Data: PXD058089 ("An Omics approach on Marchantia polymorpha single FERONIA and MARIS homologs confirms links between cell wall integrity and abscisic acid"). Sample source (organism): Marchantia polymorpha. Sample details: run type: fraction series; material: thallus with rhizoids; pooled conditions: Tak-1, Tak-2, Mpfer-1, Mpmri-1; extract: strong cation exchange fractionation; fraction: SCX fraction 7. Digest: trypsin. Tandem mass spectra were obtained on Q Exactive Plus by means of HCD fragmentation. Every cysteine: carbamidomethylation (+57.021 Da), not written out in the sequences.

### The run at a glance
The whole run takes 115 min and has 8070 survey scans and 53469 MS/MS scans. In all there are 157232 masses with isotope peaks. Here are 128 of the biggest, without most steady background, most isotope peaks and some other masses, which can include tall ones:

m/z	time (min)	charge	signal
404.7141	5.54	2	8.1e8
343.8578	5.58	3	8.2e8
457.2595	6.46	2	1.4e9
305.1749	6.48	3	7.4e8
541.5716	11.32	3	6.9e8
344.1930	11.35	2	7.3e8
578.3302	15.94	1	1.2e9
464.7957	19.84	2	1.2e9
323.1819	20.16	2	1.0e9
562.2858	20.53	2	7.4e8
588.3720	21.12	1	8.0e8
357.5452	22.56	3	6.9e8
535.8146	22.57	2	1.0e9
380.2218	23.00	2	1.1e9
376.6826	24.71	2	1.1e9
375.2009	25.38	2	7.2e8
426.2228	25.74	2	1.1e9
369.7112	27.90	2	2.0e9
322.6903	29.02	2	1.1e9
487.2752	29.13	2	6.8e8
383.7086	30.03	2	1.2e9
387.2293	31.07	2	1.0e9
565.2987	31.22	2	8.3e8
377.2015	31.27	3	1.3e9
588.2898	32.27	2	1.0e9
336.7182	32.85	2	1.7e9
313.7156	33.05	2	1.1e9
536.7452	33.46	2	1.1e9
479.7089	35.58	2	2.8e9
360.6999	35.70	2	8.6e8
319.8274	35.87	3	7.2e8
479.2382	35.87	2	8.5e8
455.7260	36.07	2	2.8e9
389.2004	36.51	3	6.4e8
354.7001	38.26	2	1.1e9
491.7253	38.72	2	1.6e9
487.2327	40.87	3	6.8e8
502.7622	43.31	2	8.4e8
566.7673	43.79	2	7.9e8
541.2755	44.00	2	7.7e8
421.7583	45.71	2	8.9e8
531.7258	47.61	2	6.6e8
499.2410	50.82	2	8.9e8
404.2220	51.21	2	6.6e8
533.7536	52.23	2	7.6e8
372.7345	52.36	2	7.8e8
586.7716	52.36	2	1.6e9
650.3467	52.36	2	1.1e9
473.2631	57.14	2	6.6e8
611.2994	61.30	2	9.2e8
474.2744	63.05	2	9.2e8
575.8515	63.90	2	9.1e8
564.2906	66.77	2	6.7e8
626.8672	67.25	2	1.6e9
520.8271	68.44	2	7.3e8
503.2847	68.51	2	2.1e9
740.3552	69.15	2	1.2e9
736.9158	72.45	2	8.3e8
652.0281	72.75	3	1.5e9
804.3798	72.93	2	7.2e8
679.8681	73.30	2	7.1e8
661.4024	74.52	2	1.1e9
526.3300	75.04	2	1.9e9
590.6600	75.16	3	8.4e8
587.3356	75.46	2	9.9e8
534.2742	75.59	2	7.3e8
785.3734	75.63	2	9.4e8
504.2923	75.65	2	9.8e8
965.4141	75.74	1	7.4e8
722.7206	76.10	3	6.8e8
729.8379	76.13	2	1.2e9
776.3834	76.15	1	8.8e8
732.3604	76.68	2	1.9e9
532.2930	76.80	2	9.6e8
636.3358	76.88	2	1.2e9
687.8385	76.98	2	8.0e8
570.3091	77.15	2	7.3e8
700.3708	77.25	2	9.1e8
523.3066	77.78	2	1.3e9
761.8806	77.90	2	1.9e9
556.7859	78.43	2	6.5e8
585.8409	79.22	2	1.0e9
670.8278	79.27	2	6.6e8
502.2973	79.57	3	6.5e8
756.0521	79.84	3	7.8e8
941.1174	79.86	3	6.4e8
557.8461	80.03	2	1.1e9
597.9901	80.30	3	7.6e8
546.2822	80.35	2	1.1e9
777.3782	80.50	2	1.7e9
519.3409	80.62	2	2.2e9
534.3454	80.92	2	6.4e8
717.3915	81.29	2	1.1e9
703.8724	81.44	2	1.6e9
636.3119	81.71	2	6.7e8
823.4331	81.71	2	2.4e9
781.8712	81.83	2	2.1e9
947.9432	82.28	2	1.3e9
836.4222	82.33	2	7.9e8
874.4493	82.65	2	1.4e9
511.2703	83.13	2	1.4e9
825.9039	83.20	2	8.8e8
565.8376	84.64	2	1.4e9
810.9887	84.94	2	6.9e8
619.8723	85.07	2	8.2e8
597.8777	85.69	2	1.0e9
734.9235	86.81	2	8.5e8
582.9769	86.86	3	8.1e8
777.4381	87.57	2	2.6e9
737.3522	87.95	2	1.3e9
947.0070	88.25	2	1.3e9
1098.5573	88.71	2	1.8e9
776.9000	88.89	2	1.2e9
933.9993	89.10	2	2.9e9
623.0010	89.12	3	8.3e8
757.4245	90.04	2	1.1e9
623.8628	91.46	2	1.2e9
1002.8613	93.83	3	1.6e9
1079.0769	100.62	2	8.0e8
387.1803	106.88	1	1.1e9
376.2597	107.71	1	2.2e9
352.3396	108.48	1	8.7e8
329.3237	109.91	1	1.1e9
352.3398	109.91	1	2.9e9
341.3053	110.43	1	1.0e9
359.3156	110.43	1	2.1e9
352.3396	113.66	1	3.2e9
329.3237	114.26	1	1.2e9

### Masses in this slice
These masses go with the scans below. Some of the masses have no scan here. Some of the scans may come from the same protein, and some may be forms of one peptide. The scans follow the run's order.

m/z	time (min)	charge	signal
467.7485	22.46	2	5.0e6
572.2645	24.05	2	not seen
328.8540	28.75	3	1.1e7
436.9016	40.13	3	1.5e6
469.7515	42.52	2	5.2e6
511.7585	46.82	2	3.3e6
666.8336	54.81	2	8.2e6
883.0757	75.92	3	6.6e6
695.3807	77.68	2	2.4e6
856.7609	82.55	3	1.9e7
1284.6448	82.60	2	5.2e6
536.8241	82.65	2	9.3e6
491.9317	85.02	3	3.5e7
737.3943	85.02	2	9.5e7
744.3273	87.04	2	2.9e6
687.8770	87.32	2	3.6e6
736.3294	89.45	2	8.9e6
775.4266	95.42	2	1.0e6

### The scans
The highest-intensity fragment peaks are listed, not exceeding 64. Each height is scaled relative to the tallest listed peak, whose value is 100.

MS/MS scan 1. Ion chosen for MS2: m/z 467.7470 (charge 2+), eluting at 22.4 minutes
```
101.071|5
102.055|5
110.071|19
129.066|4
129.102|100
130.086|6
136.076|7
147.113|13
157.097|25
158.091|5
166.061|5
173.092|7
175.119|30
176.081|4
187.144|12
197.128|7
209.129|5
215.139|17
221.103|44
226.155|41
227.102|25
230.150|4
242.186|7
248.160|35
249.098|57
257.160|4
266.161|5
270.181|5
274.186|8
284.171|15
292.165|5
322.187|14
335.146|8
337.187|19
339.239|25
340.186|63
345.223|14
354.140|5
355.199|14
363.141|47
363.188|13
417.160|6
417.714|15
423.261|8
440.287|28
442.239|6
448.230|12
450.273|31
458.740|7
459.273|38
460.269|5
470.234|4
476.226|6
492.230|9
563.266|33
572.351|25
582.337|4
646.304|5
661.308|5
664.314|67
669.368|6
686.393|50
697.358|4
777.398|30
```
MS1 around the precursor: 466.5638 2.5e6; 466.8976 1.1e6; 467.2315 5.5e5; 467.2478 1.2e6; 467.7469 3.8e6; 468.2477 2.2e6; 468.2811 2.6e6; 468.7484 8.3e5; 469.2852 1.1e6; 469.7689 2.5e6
Interpreted peaks:
y1: 175.12
y2: 274.19
y3: 345.22
y4: 459.27
y5: 572.35
y6: 686.39
b2: 249.10
b3: 363.14
b4: 476.23
b6: 661.31
y1-NH3: 158.09
y2-NH3: 257.16
y4-NH3: 442.24
y6-NH3: 669.37
a2: 221.10
a3: 335.15
a4: 448.23
p-H2O++: 458.74
imm(Q): 101.07
imm(H): 110.07
Sequences that fit:
- (-17.03)-QHNINAVR - 0.99
Protein: beta-galactosidase (Mp_5g08290, A0AAF6BG74)

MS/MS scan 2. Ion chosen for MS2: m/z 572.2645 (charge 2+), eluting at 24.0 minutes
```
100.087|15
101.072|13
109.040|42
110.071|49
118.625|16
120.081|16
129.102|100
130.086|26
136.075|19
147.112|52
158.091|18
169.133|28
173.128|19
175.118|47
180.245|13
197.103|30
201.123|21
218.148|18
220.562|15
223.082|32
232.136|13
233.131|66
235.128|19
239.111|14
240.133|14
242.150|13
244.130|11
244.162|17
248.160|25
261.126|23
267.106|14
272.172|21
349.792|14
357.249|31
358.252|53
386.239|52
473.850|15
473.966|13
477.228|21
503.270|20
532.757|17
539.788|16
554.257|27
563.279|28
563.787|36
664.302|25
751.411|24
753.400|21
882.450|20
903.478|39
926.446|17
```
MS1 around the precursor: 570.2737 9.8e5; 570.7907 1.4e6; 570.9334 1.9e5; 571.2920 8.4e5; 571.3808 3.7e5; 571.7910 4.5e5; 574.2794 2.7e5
Interpreted peaks: no assignments
Sequences that fit: unidentified

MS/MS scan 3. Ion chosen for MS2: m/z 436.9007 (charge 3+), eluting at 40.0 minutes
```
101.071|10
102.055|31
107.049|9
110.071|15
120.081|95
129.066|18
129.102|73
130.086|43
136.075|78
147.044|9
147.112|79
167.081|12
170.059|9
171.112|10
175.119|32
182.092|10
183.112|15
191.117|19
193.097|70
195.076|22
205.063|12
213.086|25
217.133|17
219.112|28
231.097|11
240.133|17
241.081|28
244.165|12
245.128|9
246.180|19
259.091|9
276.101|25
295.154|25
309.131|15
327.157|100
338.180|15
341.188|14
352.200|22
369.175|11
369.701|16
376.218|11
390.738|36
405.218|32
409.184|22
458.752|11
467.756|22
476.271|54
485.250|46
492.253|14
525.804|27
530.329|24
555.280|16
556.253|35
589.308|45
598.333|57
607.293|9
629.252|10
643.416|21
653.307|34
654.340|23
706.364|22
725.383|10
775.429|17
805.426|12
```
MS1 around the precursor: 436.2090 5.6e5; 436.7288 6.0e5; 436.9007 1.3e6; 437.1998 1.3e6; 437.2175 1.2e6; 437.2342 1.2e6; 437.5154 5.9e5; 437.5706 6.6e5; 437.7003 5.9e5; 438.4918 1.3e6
Interpreted peaks:
y1: 147.11
y2: 246.18
y5: 530.33
y6: 643.42
y7++: 390.74
y9++: 476.27
y10++: 525.80
b2: 259.09
y1-H2O: 129.10
y1-NH3: 130.09
y9-NH3++: 467.76
b2-H2O: 241.08
a1: 102.06
a2: 231.10
internal GNH: 309.13
imm(H): 110.07
Sequences that fit:
- EEVGNHIANVVK - 0.99
Protein: TOG domain-containing protein (Mp_5g17750, A0AAF6BJG2)

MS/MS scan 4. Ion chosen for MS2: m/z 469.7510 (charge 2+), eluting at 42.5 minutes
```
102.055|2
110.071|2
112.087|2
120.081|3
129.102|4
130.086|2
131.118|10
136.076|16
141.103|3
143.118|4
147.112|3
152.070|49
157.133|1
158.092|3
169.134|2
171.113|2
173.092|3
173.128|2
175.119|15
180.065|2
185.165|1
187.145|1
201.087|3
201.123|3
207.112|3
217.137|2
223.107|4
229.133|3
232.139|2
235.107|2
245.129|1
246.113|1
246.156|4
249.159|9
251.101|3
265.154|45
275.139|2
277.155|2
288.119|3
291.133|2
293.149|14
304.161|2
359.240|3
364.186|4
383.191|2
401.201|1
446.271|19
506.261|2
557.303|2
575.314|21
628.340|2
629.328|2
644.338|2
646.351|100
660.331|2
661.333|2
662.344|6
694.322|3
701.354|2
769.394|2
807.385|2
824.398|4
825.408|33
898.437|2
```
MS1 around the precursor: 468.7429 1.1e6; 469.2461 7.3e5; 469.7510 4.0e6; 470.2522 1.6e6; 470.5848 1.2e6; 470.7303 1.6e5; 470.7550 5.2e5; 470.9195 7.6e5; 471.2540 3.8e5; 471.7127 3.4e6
Interpreted peaks:
y1: 175.12
y5: 575.31
y6: 662.34
y7: 825.41
b2: 277.16
b3: 364.19
y1-NH3: 158.09
y5-H2O: 557.30
y6-H2O: 644.34
a2: 249.16
internal TAD: 288.12
internal TADI: 401.20
imm(R-NH3): 112.09
imm(Y): 136.08
Sequences that fit:
- LYSTADIR - 0.50
Protein: Beta-Casp domain-containing protein (Mp_1g21880, A0AAF6ASV7), if the peptide is right

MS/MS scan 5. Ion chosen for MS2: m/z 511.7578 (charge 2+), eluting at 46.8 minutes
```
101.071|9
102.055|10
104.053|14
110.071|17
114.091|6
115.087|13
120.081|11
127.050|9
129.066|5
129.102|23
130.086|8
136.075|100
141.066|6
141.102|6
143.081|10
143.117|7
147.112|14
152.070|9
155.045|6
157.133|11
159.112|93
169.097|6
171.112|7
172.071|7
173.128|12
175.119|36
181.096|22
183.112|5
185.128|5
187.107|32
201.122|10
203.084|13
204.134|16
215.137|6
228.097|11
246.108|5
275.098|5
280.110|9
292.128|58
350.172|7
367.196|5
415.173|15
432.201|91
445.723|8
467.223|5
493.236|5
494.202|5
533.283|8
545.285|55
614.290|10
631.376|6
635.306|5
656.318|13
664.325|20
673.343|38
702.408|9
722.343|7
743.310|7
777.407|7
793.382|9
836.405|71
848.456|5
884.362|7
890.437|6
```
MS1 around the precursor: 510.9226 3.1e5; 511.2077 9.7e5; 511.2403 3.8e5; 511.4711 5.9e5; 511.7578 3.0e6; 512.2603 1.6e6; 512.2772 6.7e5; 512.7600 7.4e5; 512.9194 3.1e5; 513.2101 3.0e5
Interpreted peaks:
y1: 175.12
y3: 432.20
y4: 545.29
y5: 673.34
y6: 836.41
b2: 187.11
b3: 350.17
y3-NH3: 415.17
y5-NH3: 656.32
b2-H2O: 169.10
a2: 159.11
internal YQ: 292.13
imm(Q): 101.07
imm(Y): 136.08
Sequences that fit:
- SVYQIPCR - 0.85
Protein: Uncharacterized protein (AXG93_4193s1020, A0A176W599)

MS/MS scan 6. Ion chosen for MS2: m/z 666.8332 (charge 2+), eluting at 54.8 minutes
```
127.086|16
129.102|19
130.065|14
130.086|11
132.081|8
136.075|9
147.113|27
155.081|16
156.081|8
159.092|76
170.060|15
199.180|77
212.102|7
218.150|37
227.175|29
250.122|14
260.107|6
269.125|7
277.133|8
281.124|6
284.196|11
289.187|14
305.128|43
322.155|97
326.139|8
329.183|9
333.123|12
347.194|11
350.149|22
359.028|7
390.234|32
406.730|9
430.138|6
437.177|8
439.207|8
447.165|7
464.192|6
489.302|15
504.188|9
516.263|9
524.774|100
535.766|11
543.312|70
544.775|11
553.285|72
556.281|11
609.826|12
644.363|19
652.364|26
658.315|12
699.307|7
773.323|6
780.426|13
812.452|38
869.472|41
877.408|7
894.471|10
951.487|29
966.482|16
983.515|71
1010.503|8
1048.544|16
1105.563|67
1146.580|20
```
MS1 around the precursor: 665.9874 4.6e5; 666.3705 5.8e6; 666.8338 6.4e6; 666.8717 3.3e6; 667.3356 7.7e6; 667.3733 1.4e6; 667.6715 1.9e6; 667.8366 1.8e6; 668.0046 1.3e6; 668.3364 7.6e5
Interpreted peaks:
y1: 147.11
y2: 218.15
y3: 347.19
y5: 543.31
y6: 644.36
y8: 812.45
y8++: 406.73
y9: 869.47
y10: 983.52
y11: 1146.58
b2: 350.15
b3: 464.19
y1-H2O: 129.10
y1-NH3: 130.09
y3-H2O: 329.18
y10-NH3: 966.48
b3-NH3: 447.17
b4-NH3: 504.19
b7-NH3: 773.32
a2: 322.16
p-NH3++: 658.32
internal GP-CO: 127.09
internal GP: 155.08
internal NGP: 269.13
imm(Y): 136.08
imm(W): 159.09
Sequences that fit:
- WYNGPATPVEAK - 0.99
Protein: Mitochondrial pyruvate carrier (AXG93_1862s1380, A0A176W7X4)
Probable co-eluting peptide: ILGPGNQYVTAAK, 2+, precursor 666.37. Ions: b2 227.18, b3 284.20, y3 289.19, y4 390.23, y5 489.30, y6 652.36, y7 780.43, y8 894.47, y9 951.49, y10 1048.54, y11 1105.56

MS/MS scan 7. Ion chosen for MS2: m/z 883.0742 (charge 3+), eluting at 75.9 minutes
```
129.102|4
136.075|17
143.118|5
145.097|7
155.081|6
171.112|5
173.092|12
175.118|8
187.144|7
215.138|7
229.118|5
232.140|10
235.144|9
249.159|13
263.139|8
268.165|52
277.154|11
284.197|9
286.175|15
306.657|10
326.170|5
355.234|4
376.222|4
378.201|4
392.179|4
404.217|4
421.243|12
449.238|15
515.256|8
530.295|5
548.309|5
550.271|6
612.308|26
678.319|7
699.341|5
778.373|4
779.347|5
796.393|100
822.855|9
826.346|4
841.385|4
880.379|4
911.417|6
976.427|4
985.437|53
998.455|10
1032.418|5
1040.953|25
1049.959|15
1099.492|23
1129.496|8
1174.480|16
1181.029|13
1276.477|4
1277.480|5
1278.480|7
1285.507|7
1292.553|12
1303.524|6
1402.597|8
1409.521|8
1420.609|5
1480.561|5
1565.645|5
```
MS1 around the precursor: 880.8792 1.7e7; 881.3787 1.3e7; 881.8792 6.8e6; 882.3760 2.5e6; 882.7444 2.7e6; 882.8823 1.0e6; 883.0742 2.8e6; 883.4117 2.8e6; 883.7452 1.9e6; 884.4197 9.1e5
Interpreted peaks:
y1: 175.12
y2: 232.14
y5: 515.26
y6: 612.31
y6++: 306.66
y7: 699.34
y8: 796.39
y9: 911.42
y10: 998.46
y11: 1129.50
y12: 1292.55
y13: 1420.61
y14++: 779.35
y15++: 822.86
y18++: 985.44
y19++: 1049.96
y20++: 1099.49
y21++: 1181.03
b2: 173.09
b3: 286.18
b4: 449.24
b5: 548.31
y13-H2O: 1402.60
y18-H2O++: 976.43
y19-H2O++: 1040.95
b2-H2O: 155.08
b3-H2O: 268.17
b5-H2O: 530.30
a2: 145.10
a4: 421.24
internal TL-CO: 187.14
internal TL: 215.14
internal VE: 229.12
internal YV-CO: 235.14
internal LY-CO: 249.16
internal YV: 263.14
internal LY: 277.15
internal VEP: 326.17
internal LYV: 376.22
internal TLY: 378.20
internal YVE: 392.18
internal PIDSHQ: 678.32
imm(Y): 136.08
Sequences that fit:
- ATLYVEPIDSHQYMSDPSPPGEGR as its M+1 isotope - 0.99
Protein: beta-galactosidase (Mp_5g08290, A0AAF6BG74)

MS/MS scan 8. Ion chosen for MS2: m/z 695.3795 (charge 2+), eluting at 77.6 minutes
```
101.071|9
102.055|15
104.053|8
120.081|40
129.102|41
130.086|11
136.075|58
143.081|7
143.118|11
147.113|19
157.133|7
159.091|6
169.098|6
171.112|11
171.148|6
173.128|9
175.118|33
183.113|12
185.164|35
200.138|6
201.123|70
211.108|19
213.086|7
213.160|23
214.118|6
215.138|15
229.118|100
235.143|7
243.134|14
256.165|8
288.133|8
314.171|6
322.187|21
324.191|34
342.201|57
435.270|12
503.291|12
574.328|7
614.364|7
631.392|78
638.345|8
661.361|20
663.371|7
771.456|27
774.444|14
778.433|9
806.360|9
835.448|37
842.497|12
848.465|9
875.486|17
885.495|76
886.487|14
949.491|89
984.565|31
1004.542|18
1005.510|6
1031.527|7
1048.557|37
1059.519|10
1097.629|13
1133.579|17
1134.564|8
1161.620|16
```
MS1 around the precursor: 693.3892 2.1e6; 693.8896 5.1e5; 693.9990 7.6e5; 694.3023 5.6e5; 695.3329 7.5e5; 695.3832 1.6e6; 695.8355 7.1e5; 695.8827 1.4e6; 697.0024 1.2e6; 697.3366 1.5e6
Interpreted peaks:
y1: 175.12
y2: 322.19
y3: 435.27
y5: 631.39
y6: 778.43
y7: 835.45
y8: 949.49
y9: 1048.56
b2: 229.12
b3: 342.20
y5-NH3: 614.36
y8-CH4SO: 885.50
y9-CH4SO: 984.57
y9-NH3: 1031.53
b2-H2O: 211.11
b3-H2O: 324.19
a1: 102.06
a2: 201.12
internal VL-CO: 185.16
internal VL: 213.16
internal VN: 214.12
imm(M): 104.05
imm(F): 120.08
Sequences that fit:
- EVLVNGM(+15.99)PVIFR - 0.99
Protein: beta-galactosidase (Mp_5g08290, A0AAF6BG74)

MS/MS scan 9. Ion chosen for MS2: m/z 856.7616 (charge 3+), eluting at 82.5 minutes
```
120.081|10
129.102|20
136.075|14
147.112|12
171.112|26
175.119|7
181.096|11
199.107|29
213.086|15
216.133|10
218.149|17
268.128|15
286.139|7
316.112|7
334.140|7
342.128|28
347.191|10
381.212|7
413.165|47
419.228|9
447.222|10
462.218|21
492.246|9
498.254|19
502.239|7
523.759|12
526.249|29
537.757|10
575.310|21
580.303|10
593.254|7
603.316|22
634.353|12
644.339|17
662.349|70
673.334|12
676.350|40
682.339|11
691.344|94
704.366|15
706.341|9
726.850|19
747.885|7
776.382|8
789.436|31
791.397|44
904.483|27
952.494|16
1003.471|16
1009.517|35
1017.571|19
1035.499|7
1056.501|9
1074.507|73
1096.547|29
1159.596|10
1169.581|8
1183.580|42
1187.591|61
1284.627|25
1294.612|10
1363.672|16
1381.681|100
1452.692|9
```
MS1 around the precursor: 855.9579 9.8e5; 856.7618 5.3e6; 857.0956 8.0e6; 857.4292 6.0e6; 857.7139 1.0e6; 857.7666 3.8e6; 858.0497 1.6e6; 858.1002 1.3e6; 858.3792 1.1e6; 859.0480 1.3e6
Interpreted peaks:
y1: 147.11
y2: 218.15
y3: 347.19
y4: 462.22
y6: 676.35
y7: 789.44
y8: 952.49
y9: 1009.52
y10: 1096.55
y11: 1183.58
y13: 1381.68
y13++: 691.34
y14++: 747.89
b2: 216.13
b4: 492.25
b6: 662.35
b9: 1003.47
b9++: 502.24
b10: 1074.51
b10++: 537.76
b11: 1187.59
y1-H2O: 129.10
y13-H2O: 1363.67
y13-H2O++: 682.34
b2-NH3: 199.11
b6-H2O: 644.34
b10-H2O: 1056.50
b11-H2O: 1169.58
a6: 634.35
a11: 1159.60
p++: 1284.63
internal GI: 171.11
internal PD: 213.09
internal PTS-H2O: 268.13
internal PTS: 286.14
internal DEA: 316.11
internal FEG: 334.14
internal PDE: 342.13
internal PDEA: 413.17
internal FEGI: 447.22
internal PDEAL: 526.25
internal PTSSGY: 593.25
imm(F): 120.08
imm(Y): 136.08
Sequences that fit:
- SKFEGIPDEALPTSSGYLTIDEAK - 0.99
Protein: Carboxypeptidase (AXG93_1952s1050, A0A176WLL1)

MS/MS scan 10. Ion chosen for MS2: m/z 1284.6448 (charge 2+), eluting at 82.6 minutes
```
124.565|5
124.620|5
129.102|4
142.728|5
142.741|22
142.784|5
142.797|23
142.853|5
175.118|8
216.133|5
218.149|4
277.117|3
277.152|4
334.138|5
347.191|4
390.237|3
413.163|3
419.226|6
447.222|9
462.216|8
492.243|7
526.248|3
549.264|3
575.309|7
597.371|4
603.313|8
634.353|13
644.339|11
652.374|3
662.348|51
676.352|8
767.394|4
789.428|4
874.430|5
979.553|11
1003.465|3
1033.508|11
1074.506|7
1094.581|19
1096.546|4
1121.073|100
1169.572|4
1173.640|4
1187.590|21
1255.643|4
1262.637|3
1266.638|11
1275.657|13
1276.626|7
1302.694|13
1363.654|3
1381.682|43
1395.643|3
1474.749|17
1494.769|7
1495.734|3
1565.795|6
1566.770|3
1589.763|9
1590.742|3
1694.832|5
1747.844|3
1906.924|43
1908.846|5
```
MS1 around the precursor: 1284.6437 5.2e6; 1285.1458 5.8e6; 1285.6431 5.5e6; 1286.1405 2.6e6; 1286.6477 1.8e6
The same neutral mass as scan 9, at another charge and at about the same time. The peaks in common include scan 9's b11, y2, y3, y4, y6, y7, y10 and y13.
Interpreted peaks:
y2: 218.15
y3: 347.19
y4: 462.22
y5: 575.31
y6: 676.35
y7: 789.43
y10: 1096.55
y13: 1381.68
y14: 1494.77
y15: 1565.80
y16: 1694.83
y18: 1906.92
b2: 216.13
b4: 492.24
b5: 549.26
b6: 662.35
b8: 874.43
b9: 1003.47
b10: 1074.51
b11: 1187.59
y1-H2O: 129.10
y13-H2O: 1363.65
b6-H2O: 644.34
b11-H2O: 1169.57
b12-H2O: 1266.64
a6: 634.35
internal FE: 277.12
internal YL: 277.15
internal FEG: 334.14
internal PDEA: 413.16
internal FEGI: 447.22
internal PDEAL: 526.25
Sequences that fit:
- SKFEGIPDEALPTSSGYLTIDEAK - 0.99
Protein: Carboxypeptidase (AXG93_1952s1050, A0A176WLL1)

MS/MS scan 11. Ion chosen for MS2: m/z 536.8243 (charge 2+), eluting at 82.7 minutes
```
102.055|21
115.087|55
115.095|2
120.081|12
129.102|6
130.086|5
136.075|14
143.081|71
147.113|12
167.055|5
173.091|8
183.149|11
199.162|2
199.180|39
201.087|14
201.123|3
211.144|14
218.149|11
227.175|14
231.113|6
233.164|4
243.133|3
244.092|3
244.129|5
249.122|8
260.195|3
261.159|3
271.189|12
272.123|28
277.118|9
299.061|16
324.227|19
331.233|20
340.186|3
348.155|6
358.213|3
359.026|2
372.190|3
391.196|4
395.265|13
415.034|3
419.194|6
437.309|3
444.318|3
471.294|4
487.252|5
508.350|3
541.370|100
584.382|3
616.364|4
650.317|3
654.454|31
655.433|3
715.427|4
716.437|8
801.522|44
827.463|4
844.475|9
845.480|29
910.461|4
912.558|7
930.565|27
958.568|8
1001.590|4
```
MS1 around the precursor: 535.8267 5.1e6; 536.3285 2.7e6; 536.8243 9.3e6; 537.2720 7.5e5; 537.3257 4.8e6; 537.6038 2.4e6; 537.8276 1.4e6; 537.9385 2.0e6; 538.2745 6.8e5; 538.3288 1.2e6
Interpreted peaks:
y1: 147.11
y2: 218.15
y3: 331.23
y4: 444.32
y5: 541.37
y5++: 271.19
y6: 654.45
y7: 801.52
y8: 930.57
b2: 143.08
b3: 272.12
b4: 419.19
y1-H2O: 129.10
y1-NH3: 130.09
y2-NH3: 201.12
y8-H2O: 912.56
a2: 115.09
a3: 244.13
a4: 391.20
internal AE-CO: 173.09
internal LP-CO: 183.15
internal IL-CO: 199.18
internal AE: 201.09
internal LP: 211.14
internal IL: 227.18
internal FL-CO: 233.16
internal EF-CO: 249.12
internal FL: 261.16
internal EF: 277.12
internal LPI: 324.23
internal AEF: 348.16
internal FLP: 358.21
internal PILA: 395.27
internal LPIL: 437.31
internal FLPI: 471.29
internal EFLP: 487.25
imm(E): 102.06
imm(F): 120.08
Sequences that fit:
- AAEFLPILAK - 0.99
Protein: TOG domain-containing protein (Mp_5g17750, A0AAF6BJG2)

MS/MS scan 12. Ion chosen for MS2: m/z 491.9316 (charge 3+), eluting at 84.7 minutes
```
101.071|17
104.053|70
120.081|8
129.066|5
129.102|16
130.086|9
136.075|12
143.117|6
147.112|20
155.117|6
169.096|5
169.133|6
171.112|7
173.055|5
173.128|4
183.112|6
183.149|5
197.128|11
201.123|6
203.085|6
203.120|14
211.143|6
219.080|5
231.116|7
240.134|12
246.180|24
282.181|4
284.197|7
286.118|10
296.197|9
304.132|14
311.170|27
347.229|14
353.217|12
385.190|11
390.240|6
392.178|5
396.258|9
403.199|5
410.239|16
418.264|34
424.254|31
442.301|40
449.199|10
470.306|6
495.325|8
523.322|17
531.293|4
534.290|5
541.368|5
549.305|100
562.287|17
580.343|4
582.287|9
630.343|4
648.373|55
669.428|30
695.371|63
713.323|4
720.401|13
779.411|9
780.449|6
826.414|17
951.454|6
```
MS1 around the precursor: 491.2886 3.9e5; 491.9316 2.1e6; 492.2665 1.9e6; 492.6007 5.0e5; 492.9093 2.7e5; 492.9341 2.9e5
Interpreted peaks:
y1: 147.11
y2: 246.18
y3: 347.23
y4: 418.26
y5: 549.31
y6: 648.37
y7: 779.41
y9: 951.45
b2: 211.14
b3: 282.18
b4: 353.22
b5: 424.25
b6: 523.32
b7: 580.34
b8: 695.37
b9: 826.41
y1-H2O: 129.10
y1-NH3: 130.09
y4-NH3++: 201.12
y5-H2O: 531.29
a2: 183.15
a5: 396.26
a6: 495.33
internal AV-CO: 143.12
internal PA: 169.10
internal AV: 171.11
internal GD: 173.06
internal MA: 203.09
internal MV-CO: 203.12
internal MV: 231.12
internal PAA: 240.13
internal MAT: 304.13
internal PAAA: 311.17
internal VMAT: 403.20
internal PAAAV: 410.24
imm(M): 104.05
Sequences that fit:
- LPAAAVGDMVMATVK - 0.99
Protein: 60S ribosomal protein L23 (AXG93_2891s1450, A0A176WLT4)

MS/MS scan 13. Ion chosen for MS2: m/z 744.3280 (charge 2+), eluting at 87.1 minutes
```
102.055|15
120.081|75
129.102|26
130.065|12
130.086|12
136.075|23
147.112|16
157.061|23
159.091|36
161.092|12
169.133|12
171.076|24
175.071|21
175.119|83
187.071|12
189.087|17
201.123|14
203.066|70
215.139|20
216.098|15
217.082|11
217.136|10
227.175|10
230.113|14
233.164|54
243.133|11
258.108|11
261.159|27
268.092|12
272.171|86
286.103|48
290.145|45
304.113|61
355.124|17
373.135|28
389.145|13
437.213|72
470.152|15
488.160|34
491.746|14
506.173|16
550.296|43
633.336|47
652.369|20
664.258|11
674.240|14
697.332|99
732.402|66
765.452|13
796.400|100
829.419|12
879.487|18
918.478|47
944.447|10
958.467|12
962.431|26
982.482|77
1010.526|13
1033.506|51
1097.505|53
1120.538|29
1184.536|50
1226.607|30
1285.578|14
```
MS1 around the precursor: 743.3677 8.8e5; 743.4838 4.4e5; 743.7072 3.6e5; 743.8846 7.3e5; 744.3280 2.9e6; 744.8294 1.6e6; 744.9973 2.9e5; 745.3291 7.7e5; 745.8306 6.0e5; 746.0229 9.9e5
Interpreted peaks:
y1: 175.12
y2: 290.15
y3: 437.21
y4: 550.30
y5: 697.33
y6: 796.40
y7: 982.48
y7++: 491.75
y8: 1097.51
y9: 1184.54
y10: 1285.58
b2: 203.07
b3: 304.11
b5: 506.17
y5-CH4SO: 633.34
y6-CH4SO: 732.40
y7-CH4SO: 918.48
y8-CH4SO: 1033.51
y9-CH4SO: 1120.54
b3-H2O: 286.10
b4-H2O: 373.14
b5-H2O: 488.16
b6-H2O: 674.24
a2: 175.07
internal TS-CO: 161.09
internal TS-H2O: 171.08
internal TS: 189.09
internal DT: 217.08
internal IF-CO: 233.16
internal IF: 261.16
internal SDW: 389.15
imm(F): 120.08
imm(W): 159.09
Sequences that fit:
- SDTSDWVM(+15.99)IFDR - 0.99
Protein: beta-galactosidase (Mp_5g08290, A0AAF6BG74)

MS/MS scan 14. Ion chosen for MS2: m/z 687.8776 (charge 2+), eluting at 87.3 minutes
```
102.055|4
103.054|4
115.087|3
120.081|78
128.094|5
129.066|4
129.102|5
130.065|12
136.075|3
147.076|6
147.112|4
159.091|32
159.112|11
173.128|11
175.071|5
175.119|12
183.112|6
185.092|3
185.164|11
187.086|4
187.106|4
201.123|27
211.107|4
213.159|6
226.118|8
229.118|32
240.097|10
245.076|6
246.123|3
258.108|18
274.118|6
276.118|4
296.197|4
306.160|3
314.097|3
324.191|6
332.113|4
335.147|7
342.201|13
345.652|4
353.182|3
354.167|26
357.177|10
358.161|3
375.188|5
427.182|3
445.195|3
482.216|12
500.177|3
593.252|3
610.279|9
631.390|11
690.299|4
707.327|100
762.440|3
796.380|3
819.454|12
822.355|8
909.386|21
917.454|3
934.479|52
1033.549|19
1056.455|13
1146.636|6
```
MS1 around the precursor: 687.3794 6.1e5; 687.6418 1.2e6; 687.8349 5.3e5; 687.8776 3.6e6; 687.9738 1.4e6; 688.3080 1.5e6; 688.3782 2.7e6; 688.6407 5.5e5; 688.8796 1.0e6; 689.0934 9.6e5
Against scan 8, this peptide measures about 15.00 Da lighter. The peaks in common include that scan's b2, b3, y1 and y5. Shifted by that mass: that scan's y8 to 934.48, y9 to 1033.55.
Interpreted peaks:
y1: 175.12
y5: 631.39
y7: 819.45
y8: 934.48
y9: 1033.55
y10: 1146.64
b2: 229.12
b3: 342.20
y8-NH3: 917.45
b2-H2O: 211.11
b3-H2O: 324.19
a1: 102.06
a2: 201.12
imm(F): 120.08
Sequences that fit:
- EVLVN(+0.98)GMPVIFR - 0.99
Protein: beta-galactosidase (Mp_5g08290, A0AAF6BG74)

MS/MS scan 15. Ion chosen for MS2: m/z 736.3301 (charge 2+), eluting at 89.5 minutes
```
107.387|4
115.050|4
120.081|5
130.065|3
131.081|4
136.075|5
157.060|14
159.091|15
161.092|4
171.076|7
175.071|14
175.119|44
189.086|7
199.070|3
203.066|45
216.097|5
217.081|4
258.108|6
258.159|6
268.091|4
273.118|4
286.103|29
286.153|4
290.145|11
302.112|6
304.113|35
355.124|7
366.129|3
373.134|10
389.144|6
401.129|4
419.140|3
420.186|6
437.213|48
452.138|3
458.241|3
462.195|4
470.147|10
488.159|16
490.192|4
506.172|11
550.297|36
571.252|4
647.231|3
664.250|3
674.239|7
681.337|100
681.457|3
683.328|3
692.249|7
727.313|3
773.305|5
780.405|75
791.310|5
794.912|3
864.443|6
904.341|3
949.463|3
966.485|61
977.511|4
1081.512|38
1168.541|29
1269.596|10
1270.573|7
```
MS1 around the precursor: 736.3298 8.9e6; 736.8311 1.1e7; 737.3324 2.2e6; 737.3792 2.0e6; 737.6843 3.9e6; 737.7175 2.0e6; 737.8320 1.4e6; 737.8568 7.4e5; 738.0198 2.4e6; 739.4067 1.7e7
Relative to scan 13, the neutral mass is about 16.00 Da lighter. Recurring here: scan 13's b2, b3, b5, y1, y2, y3 and y4. Shifted by that mass: that scan's y5 to 681.34, y6 to 780.41, y7 to 966.49, y8 to 1081.51, y9 to 1168.54.
Interpreted peaks:
y1: 175.12
y2: 290.15
y3: 437.21
y4: 550.30
y5: 681.34
y6: 780.41
y7: 966.49
y8: 1081.51
y9: 1168.54
y10: 1269.60
b2: 203.07
b3: 304.11
b5: 506.17
b6: 692.25
y2-NH3: 273.12
y3-NH3: 420.19
y7-NH3: 949.46
b3-H2O: 286.10
b4-H2O: 373.13
b5-H2O: 488.16
b6-H2O: 674.24
b7-H2O: 773.31
b8-H2O: 904.34
a2: 175.07
internal TS-CO: 161.09
internal TS-H2O: 171.08
internal TS: 189.09
internal DT-H2O: 199.07
internal DT: 217.08
internal WV-CO: 258.16
internal WV: 286.15
internal DW: 302.11
internal SDW: 389.14
internal DTSD: 419.14
internal TSDW: 490.19
imm(F): 120.08
imm(W): 159.09
Sequences that fit:
- SDTSDWVMIFDR - 0.99
Protein: beta-galactosidase (Mp_5g08290, A0AAF6BG74)

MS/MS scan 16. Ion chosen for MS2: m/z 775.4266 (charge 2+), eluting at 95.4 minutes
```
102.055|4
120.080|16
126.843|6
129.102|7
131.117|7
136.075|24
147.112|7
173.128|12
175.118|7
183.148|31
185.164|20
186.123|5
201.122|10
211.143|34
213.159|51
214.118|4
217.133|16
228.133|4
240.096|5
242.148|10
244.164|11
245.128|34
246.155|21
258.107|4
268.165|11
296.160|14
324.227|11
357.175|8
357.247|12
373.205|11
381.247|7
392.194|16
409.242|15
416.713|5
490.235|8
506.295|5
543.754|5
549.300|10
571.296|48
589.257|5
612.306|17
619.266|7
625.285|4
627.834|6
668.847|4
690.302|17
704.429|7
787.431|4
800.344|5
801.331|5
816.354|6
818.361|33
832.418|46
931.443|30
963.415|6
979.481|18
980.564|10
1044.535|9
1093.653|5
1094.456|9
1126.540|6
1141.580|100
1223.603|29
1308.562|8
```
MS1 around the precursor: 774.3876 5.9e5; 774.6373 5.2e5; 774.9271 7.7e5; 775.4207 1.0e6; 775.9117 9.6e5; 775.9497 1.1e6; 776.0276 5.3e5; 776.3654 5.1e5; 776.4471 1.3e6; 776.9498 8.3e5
Interpreted peaks:
y1: 147.11
y2: 244.16
y5: 549.30
y8: 832.42
y8++: 416.71
y9: 979.48
y11: 1223.60
y11++: 612.31
y12++: 668.85
b2: 213.16
y1-H2O: 129.10
a2: 185.16
internal LLP: 324.23
internal PFF: 392.19
internal PADGTF: 589.26
imm(F): 120.08
Sequences that fit:
- VLLPFFPADGTFPK as its M+1 isotope - 0.99
Protein: TOG domain-containing protein (Mp_5g17750, A0AAF6BJG2)

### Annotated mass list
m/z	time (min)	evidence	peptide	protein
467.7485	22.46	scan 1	(-17.03)-QHNINAVR	beta-galactosidase (A0AAF6BG74)
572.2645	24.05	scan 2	unassigned	-
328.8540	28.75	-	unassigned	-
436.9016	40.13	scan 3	EEVGNHIANVVK	TOG domain-containing protein (A0AAF6BJG2)
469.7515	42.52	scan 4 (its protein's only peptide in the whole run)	LYSTADIR (only a guess)	Beta-Casp domain-containing protein (A0AAF6ASV7), if the peptide is right (rests on one peptide)
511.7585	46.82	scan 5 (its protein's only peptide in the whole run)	SVYQIPCR	Uncharacterized protein (A0A176W599) (rests on one peptide)
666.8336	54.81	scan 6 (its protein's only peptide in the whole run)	WYNGPATPVEAK	Mitochondrial pyruvate carrier (A0A176W7X4) (rests on one peptide)
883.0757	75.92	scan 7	ATLYVEPIDSHQYMSDPSPPGEGR as its M+1 isotope	beta-galactosidase (A0AAF6BG74)
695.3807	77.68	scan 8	EVLVNGM(+15.99)PVIFR	beta-galactosidase (A0AAF6BG74)
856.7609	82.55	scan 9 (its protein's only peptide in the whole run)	SKFEGIPDEALPTSSGYLTIDEAK	Carboxypeptidase (A0A176WLL1) (rests on one peptide)
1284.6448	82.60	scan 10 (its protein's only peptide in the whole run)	SKFEGIPDEALPTSSGYLTIDEAK	Carboxypeptidase (A0A176WLL1) (rests on one peptide)
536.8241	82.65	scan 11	AAEFLPILAK	TOG domain-containing protein (A0AAF6BJG2)
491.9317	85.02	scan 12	LPAAAVGDMVMATVK	60S ribosomal protein L23 (A0A176WLT4)
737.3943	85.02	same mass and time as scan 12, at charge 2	LPAAAVGDMVMATVK	60S ribosomal protein L23 (A0A176WLT4)
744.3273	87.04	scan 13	SDTSDWVM(+15.99)IFDR	beta-galactosidase (A0AAF6BG74)
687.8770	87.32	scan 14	EVLVN(+0.98)GMPVIFR	beta-galactosidase (A0AAF6BG74)
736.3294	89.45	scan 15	SDTSDWVMIFDR	beta-galactosidase (A0AAF6BG74)
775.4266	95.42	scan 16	VLLPFFPADGTFPK as its M+1 isotope	TOG domain-containing protein (A0AAF6BJG2)

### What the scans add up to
- Scans 1, 7, 8, 13, 14 and 15: 4 peptides of beta-galactosidase (Mp_5g08290, A0AAF6BG74). These scans cover residues 476-487, 516-523, 892-903 and 977-1000 of its 1207 residues.
- Scans 3, 11 and 16: 3 peptides of TOG domain-containing protein (Mp_5g17750, A0AAF6BJG2). These scans cover residues 69-82, 319-330 and 531-540 of its 640 residues.